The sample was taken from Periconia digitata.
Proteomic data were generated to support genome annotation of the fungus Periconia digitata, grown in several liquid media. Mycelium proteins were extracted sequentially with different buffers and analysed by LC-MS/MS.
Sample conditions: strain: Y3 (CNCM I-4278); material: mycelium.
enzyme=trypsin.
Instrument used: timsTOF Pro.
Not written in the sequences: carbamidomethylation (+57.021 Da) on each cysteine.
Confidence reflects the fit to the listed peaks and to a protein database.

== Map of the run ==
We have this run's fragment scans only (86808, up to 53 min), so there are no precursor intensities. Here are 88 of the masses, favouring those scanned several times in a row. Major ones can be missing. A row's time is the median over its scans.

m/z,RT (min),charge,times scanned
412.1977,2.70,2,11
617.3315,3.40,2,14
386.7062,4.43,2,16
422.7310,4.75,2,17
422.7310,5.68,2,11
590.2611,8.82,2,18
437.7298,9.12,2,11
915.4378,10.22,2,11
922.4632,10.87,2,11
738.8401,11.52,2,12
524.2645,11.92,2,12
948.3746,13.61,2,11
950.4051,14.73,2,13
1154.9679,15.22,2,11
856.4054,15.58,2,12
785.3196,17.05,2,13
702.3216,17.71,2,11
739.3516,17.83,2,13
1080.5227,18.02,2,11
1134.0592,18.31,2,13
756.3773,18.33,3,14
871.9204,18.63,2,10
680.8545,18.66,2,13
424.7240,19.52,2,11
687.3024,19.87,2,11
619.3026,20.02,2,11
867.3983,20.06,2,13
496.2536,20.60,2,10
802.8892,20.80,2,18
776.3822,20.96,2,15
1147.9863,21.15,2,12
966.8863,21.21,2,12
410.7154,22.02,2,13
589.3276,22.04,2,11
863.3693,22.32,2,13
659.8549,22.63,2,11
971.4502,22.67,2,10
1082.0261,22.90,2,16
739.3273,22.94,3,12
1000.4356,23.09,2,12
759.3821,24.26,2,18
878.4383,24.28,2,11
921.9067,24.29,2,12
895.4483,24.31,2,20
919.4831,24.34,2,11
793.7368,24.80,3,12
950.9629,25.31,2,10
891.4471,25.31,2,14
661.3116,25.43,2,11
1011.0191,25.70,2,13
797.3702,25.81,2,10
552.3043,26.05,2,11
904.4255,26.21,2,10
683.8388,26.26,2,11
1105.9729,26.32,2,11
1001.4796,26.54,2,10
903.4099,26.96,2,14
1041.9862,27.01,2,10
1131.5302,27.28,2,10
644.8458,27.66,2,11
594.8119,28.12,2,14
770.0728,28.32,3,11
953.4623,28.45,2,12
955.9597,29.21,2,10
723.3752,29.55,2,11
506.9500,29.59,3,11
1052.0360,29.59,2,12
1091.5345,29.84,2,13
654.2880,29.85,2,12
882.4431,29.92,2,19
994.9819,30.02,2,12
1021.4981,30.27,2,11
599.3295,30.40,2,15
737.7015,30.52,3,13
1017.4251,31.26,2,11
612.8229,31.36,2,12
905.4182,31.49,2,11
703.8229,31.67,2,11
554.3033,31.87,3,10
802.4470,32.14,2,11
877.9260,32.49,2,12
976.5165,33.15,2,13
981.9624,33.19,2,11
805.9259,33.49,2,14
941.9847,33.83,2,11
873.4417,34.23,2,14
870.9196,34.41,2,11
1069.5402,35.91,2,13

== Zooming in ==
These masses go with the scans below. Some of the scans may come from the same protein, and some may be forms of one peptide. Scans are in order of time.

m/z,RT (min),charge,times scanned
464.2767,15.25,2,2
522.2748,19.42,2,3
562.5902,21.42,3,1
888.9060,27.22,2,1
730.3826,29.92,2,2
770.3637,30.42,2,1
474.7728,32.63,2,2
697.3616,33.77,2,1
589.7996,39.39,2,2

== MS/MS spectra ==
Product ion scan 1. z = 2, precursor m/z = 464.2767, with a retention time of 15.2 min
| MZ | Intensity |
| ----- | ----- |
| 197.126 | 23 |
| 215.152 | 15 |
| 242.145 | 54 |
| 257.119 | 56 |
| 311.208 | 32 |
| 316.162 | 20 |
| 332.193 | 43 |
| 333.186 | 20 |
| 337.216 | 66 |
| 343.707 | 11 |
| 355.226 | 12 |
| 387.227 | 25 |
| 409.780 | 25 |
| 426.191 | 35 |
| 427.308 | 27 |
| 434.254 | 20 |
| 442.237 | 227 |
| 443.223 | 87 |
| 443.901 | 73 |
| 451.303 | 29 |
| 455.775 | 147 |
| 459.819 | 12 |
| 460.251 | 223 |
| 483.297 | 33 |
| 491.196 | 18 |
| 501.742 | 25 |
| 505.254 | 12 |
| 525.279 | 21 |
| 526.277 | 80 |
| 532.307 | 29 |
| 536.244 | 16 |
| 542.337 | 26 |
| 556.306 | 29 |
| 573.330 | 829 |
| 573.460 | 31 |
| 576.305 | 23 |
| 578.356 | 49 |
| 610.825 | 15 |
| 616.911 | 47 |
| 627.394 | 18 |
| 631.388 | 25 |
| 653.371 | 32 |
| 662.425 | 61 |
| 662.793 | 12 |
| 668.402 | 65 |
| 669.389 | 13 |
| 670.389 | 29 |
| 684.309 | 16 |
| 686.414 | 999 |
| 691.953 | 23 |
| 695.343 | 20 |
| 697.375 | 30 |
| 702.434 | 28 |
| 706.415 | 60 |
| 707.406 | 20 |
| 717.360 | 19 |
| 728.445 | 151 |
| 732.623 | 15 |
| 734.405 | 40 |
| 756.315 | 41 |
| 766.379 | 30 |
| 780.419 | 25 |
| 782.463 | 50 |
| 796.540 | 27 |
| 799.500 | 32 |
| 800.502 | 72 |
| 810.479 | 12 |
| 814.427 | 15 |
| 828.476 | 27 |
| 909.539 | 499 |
Labelled peaks: 460.25 y_4, 573.33 y_5, 686.41 y_6, 343.71 y_6^2+, 799.50 y_7, 242.15 b_3, 355.23 b_4, 442.24 y_4-H2O, 443.22 y_4-NH3, 556.31 y_5-NH3, 668.40 y_6-H2O, 669.39 y_6-NH3, 782.46 y_7-NH3, 337.22 b_4-H2O, 455.78 parent-NH3^2+
Peptide: AGIILTSPR (75%); anything else (25%)
Protein: Carrier domain-containing protein (PDIGIT_LOCUS3259, A0A9W4U8A8), if the peptide is right

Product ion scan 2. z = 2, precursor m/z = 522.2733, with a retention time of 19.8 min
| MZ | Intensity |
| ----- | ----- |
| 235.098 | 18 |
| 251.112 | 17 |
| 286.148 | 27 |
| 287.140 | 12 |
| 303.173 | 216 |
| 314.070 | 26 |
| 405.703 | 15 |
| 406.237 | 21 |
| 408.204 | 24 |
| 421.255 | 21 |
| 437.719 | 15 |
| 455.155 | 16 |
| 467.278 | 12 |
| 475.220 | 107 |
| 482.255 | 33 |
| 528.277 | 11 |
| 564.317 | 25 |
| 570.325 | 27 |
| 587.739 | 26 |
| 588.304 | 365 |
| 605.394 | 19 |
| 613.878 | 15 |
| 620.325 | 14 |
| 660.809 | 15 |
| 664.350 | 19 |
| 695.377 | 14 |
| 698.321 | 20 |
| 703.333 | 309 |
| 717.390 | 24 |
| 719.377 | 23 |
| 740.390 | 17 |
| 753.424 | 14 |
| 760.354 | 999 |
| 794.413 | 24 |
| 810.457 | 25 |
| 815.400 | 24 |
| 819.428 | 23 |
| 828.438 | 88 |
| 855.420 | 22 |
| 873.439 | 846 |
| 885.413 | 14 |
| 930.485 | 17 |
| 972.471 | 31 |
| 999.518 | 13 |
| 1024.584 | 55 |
Labelled peaks: 303.17 y_2, 475.22 y_4, 588.30 y_5, 703.33 y_6, 760.35 y_7, 873.44 y_8, 286.15 y_2-NH3, 855.42 y_8-H2O
Peptide: AVLGDLGDQR (99%)
Protein: Protein transport protein BOS1 (PDIGIT_LOCUS289, A0A9W4U328)

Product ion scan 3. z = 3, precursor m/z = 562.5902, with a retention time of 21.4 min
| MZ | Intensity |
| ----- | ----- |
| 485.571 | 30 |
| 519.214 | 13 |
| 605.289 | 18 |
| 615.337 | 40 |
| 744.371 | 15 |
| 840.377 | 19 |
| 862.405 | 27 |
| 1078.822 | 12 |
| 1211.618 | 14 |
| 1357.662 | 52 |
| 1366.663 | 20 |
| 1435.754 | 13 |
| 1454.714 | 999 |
Labelled peaks: no assignments
Peptide: not identified

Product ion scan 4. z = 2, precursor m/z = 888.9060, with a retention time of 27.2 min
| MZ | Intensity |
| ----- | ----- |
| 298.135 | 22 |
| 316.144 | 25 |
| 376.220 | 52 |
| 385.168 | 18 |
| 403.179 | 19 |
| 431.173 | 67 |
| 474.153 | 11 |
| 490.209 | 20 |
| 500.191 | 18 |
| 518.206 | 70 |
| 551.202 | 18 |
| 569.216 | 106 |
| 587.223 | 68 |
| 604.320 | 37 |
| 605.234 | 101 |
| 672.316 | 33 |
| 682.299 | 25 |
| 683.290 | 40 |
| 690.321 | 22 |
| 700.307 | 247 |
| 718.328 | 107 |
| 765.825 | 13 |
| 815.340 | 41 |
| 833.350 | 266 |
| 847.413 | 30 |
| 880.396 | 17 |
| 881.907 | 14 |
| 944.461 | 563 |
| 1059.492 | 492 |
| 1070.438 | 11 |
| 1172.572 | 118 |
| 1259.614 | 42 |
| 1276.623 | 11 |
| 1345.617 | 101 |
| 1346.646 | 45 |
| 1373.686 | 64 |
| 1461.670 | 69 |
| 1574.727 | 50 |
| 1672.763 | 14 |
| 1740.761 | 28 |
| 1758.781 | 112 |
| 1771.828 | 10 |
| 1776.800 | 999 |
Labelled peaks: 376.22 y_4, 604.32 y_6, 847.41 y_8, 944.46 y_9, 1059.49 y_10, 1172.57 y_11, 1259.61 y_12, 1346.65 y_13, 1461.67 y_14, 1574.73 y_15, 316.14 b_3, 431.17 b_4, 518.21 b_5, 605.23 b_6, 718.33 b_7, 833.35 b_8, 298.14 b_3-H2O, 500.19 b_5-H2O, 587.22 b_6-H2O, 700.31 b_7-H2O, 815.34 b_8-H2O, 403.18 a_4, 490.21 a_5, 880.40 parent-NH3^2+, 1776.80 parent
Peptide: DSIDSSIDPENEVTGAK (99%)
Protein: Major facilitator superfamily (MFS) profile domain-containing protein (PDIGIT_LOCUS4449, A0A9W4U8I2)

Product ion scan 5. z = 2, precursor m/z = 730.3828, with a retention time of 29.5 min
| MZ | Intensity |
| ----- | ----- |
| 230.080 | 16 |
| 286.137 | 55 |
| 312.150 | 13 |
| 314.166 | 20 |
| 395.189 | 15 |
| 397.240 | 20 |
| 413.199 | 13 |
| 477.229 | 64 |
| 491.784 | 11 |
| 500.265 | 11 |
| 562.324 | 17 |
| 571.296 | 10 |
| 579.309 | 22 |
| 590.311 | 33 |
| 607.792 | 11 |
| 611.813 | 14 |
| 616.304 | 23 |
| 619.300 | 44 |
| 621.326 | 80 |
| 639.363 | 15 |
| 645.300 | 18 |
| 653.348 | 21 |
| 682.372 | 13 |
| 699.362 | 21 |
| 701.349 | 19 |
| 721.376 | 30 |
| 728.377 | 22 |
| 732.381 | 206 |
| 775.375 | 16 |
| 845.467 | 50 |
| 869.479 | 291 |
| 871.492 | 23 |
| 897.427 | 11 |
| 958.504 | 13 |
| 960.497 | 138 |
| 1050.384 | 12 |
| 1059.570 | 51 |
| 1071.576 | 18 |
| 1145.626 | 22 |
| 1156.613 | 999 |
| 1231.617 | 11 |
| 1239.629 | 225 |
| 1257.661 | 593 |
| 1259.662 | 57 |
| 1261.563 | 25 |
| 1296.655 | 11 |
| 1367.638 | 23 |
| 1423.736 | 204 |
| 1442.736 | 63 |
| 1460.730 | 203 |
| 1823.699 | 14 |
Labelled peaks: 619.30 y_6, 732.38 y_7, 845.47 y_8, 960.50 y_9, 1059.57 y_10, 1156.61 y_11, 1257.66 y_12, 500.27 b_5, 728.38 b_7, 286.14 b_3-H2O, 721.38 parent-H2O^2+, 413.20 int TPVD, 653.35 int PVDIID
Peptide: TTTPVDIIDSGVNK (99%)
Protein: Major facilitator superfamily (MFS) profile domain-containing protein (PDIGIT_LOCUS4449, A0A9W4U8I2)

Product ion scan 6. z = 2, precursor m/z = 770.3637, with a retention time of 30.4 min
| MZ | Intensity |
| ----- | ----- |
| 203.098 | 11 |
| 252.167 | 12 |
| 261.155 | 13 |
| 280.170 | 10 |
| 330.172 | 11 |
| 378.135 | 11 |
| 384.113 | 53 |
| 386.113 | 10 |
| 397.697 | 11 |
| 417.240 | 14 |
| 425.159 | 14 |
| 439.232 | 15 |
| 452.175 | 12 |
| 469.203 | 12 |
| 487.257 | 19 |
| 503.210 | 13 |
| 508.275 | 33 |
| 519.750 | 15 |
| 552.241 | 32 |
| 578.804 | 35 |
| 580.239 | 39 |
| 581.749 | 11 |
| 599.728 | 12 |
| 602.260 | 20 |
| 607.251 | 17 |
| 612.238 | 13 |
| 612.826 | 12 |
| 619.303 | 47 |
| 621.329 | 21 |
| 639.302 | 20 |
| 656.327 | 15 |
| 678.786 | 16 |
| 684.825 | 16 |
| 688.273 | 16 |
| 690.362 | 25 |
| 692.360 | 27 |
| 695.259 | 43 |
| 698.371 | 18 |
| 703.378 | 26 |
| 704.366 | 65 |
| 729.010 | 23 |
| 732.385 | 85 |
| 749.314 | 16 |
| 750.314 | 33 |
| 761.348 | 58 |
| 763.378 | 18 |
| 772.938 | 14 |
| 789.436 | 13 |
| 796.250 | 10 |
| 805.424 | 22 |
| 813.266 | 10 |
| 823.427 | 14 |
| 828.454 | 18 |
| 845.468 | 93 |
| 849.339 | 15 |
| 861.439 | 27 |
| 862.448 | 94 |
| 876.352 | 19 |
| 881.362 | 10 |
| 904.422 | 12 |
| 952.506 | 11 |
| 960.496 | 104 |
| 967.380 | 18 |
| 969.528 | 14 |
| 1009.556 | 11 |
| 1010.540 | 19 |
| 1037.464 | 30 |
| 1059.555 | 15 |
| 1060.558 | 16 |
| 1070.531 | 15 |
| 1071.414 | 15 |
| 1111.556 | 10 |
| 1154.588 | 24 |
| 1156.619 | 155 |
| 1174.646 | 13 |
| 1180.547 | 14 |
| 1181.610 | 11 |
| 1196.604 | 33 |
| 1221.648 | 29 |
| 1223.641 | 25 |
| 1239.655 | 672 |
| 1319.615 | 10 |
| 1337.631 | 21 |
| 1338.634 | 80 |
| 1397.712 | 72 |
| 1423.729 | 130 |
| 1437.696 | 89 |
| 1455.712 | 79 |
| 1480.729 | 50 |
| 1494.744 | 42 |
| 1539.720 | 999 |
Against scan 5, the neutral mass is about 79.96 Da heavier. The peaks in common include scan 5's y_6, y_7, y_8, y_9, y_10 and y_11. Shifted by that mass: that scan's b_5 to 580.24, y_12 to 1337.63.
Labelled peaks: 261.16 y_2, 417.24 y_4, 619.30 y_6, 732.39 y_7, 845.47 y_8, 960.50 y_9, 1059.56 y_10, 1156.62 y_11, 578.80 y_11^2+, 1337.63 y_12, 384.11 b_3, 580.24 b_5, 695.26 b_6, 487.26 y_5-NH3, 828.45 y_8-NH3, 1239.66 y_12-H3PO4, 1319.62 y_12-H2O, 1181.61 b_12-H3PO4, 552.24 a_5, 1539.72 parent, 1060.56 y_10 isotope
Peptide: TTT(+79.97)PVDIIDSGVNK (98%)
Protein: Major facilitator superfamily (MFS) profile domain-containing protein (PDIGIT_LOCUS4449, A0A9W4U8I2)

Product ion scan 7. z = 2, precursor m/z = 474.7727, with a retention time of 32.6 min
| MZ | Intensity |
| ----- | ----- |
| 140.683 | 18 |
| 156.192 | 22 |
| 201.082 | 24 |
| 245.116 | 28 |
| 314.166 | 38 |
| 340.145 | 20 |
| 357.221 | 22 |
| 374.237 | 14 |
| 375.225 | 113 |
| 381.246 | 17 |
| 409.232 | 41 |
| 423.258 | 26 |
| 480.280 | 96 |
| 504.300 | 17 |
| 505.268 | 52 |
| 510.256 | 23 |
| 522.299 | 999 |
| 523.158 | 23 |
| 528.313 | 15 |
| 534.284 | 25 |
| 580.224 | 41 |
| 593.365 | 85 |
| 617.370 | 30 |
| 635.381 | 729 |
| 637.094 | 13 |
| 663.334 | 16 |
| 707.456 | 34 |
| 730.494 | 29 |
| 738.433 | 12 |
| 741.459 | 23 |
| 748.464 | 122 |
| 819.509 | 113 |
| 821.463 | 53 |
Labelled peaks: 522.30 y_4, 635.38 y_5, 748.46 y_6, 819.51 y_7, 314.17 b_3, 505.27 y_4-NH3, 617.37 y_5-H2O
Peptide: (+42.01)-SALIDIFK (95%)
Protein: NAD(P)-binding protein (PDIGIT_LOCUS4929, A0A9W4XNS6)

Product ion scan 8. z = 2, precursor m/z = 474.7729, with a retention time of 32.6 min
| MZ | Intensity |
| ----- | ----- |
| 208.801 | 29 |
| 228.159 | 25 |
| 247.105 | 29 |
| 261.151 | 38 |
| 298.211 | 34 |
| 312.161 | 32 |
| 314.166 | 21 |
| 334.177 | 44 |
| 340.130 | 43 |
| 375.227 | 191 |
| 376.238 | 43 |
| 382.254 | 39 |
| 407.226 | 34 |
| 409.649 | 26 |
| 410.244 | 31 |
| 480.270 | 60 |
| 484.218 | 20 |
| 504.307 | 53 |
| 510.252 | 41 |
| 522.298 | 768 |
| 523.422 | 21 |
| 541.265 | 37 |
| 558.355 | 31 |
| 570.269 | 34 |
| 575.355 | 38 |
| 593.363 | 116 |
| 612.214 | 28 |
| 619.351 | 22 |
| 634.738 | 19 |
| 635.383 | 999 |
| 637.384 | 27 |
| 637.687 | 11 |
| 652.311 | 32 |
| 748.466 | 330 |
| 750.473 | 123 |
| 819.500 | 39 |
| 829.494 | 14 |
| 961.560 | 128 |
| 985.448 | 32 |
The same precursor as scan 7 and at about the same time. Shared peaks include that scan's b_3, y_4, y_5, y_6 and y_7.
Labelled peaks: 522.30 y_4, 635.38 y_5, 748.47 y_6, 819.50 y_7, 314.17 b_3
Peptide: (+42.01)-SALIDIFK (80%); anything else (20%)
Protein: NAD(P)-binding protein (PDIGIT_LOCUS4929, A0A9W4XNS6), if the peptide is right

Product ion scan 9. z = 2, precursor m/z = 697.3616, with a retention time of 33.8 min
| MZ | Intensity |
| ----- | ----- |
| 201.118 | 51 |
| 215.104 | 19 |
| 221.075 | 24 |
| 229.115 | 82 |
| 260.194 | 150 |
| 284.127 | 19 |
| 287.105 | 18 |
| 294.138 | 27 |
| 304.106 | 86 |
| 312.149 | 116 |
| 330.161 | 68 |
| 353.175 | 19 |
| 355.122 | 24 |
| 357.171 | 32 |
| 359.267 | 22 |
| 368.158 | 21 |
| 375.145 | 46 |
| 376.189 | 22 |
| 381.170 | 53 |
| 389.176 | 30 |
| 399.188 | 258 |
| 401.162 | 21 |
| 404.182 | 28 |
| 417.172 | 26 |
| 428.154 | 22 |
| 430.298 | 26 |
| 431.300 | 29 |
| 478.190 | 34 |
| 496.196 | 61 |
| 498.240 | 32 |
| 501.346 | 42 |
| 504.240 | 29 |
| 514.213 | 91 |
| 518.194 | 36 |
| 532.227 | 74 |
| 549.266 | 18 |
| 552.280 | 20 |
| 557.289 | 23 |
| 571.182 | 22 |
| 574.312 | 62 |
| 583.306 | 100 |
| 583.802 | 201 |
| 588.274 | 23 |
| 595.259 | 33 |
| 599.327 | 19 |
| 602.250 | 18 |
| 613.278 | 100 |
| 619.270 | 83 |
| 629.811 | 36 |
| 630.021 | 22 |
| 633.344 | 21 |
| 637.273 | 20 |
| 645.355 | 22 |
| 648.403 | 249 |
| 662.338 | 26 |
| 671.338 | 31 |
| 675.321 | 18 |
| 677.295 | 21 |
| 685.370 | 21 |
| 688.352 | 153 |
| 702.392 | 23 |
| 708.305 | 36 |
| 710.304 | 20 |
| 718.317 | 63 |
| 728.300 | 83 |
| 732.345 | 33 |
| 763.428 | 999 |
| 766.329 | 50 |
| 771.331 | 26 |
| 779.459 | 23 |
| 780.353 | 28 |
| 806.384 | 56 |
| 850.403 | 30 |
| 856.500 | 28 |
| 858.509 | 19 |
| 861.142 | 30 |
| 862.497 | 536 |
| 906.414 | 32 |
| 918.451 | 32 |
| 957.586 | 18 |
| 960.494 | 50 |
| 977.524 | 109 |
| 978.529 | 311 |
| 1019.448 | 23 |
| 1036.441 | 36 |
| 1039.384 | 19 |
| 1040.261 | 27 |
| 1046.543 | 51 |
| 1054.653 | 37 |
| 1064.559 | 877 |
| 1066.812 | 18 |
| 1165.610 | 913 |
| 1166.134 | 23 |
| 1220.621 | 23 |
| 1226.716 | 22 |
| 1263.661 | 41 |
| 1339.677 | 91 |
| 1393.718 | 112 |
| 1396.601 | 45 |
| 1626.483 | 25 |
Labelled peaks: 260.19 y_2, 359.27 y_3, 430.30 y_4, 501.35 y_5, 648.40 y_6, 763.43 y_7, 862.50 y_8, 977.52 y_9, 1064.56 y_10, 1165.61 y_11, 583.31 y_11^2+, 229.12 b_2, 330.16 b_3, 532.23 b_5, 960.49 y_9-NH3, 1046.54 y_10-H2O, 574.31 y_11-H2O^2+, 312.15 b_3-H2O, 399.19 b_4-H2O, 514.21 b_5-H2O, 613.28 b_6-H2O, 728.30 b_7-H2O, 201.12 a_2, 688.35 parent-H2O^2+, 1393.72 parent
Peptide: EVTSDVDFAAVLK (99%)
Protein: Major facilitator superfamily (MFS) profile domain-containing protein (PDIGIT_LOCUS4449, A0A9W4U8I2)

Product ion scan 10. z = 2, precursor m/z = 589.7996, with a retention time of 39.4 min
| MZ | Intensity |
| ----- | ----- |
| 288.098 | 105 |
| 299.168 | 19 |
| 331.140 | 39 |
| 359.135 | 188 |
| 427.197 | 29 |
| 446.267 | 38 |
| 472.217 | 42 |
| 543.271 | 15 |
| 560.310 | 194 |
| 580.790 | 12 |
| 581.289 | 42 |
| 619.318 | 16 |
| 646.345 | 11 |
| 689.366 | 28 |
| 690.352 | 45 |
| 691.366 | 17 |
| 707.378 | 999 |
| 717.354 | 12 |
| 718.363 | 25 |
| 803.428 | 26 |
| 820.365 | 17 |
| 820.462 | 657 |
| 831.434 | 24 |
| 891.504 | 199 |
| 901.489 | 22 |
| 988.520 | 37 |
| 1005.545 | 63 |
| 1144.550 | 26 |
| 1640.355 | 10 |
Labelled peaks: 446.27 y_4, 560.31 y_5, 707.38 y_6, 820.46 y_7, 891.50 y_8, 1005.55 y_9, 288.10 b_2, 359.14 b_3, 472.22 b_4, 820.37 b_7, 689.37 y_6-H2O, 690.35 y_6-NH3, 803.43 y_7-NH3, 988.52 y_9-NH3, 331.14 a_3, 580.79 parent-H2O^2+, 581.29 parent-NH3^2+, 299.17 int NAL
Peptide: (+42.01)-MNALFNSALR (99%)
Protein: Protein transport protein BOS1 (PDIGIT_LOCUS289, A0A9W4U328)

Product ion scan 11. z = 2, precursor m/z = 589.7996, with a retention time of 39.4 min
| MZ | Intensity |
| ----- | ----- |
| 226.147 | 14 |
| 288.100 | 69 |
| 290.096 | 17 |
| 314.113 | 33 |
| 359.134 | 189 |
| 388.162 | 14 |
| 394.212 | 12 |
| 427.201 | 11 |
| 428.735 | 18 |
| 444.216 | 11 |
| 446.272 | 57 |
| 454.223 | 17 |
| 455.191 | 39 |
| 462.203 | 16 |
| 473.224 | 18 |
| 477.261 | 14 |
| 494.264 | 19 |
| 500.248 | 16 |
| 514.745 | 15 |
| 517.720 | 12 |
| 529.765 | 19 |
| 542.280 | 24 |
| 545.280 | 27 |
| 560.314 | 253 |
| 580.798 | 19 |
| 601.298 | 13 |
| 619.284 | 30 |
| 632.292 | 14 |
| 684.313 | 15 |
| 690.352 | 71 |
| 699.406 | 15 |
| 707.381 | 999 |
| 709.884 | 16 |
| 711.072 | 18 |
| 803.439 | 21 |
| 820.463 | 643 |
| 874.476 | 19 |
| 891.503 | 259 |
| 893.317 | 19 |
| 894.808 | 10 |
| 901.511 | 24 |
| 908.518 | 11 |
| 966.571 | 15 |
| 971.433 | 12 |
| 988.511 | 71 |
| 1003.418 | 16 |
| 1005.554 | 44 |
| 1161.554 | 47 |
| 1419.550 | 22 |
The same precursor as scan 10 and at about the same time. Shared peaks include that scan's b_2, b_3, y_4, y_5, y_6, y_7, y_8 and y_9.
Labelled peaks: 446.27 y_4, 560.31 y_5, 707.38 y_6, 820.46 y_7, 891.50 y_8, 1005.55 y_9, 288.10 b_2, 359.13 b_3, 619.28 b_5, 690.35 y_6-NH3, 803.44 y_7-NH3, 874.48 y_8-NH3, 988.51 y_9-NH3, 494.26 y_9-H2O^2+, 455.19 b_4-NH3, 580.80 parent-H2O^2+
Peptide: (+42.01)-MNALFNSALR (99%)
Protein: Protein transport protein BOS1 (PDIGIT_LOCUS289, A0A9W4U328)

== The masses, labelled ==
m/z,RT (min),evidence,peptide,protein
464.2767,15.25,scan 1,AGIILTSPR (uncertain),"Carrier domain-containing protein (A0A9W4U8A8), if the peptide is right"
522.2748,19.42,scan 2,AVLGDLGDQR,Protein transport protein BOS1 (A0A9W4U328)
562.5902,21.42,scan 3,unknown,-
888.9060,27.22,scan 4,DSIDSSIDPENEVTGAK,Major facilitator superfamily (MFS) profile domain-containing protein (A0A9W4U8I2)
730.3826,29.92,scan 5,TTTPVDIIDSGVNK,Major facilitator superfamily (MFS) profile domain-containing protein (A0A9W4U8I2)
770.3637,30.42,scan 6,TTT(+79.97)PVDIIDSGVNK,Major facilitator superfamily (MFS) profile domain-containing protein (A0A9W4U8I2)
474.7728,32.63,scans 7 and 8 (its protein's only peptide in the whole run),(+42.01)-SALIDIFK,NAD(P)-binding protein (A0A9W4XNS6) (rests on one peptide)
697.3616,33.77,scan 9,EVTSDVDFAAVLK,Major facilitator superfamily (MFS) profile domain-containing protein (A0A9W4U8I2)
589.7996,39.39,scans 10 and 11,(+42.01)-MNALFNSALR,Protein transport protein BOS1 (A0A9W4U328)

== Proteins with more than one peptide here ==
- Scans 2, 10 and 11: 2 peptides of Protein transport protein BOS1 (PDIGIT_LOCUS289, A0A9W4U328). These scans cover residues 1-10 and 192-201 of its 258 residues.
- Scans 4, 5, 6 and 9: 3 peptides of Major facilitator superfamily (MFS) profile domain-containing protein (PDIGIT_LOCUS4449, A0A9W4U8I2). These scans cover residues 10-40 and 487-499 of its 553 residues.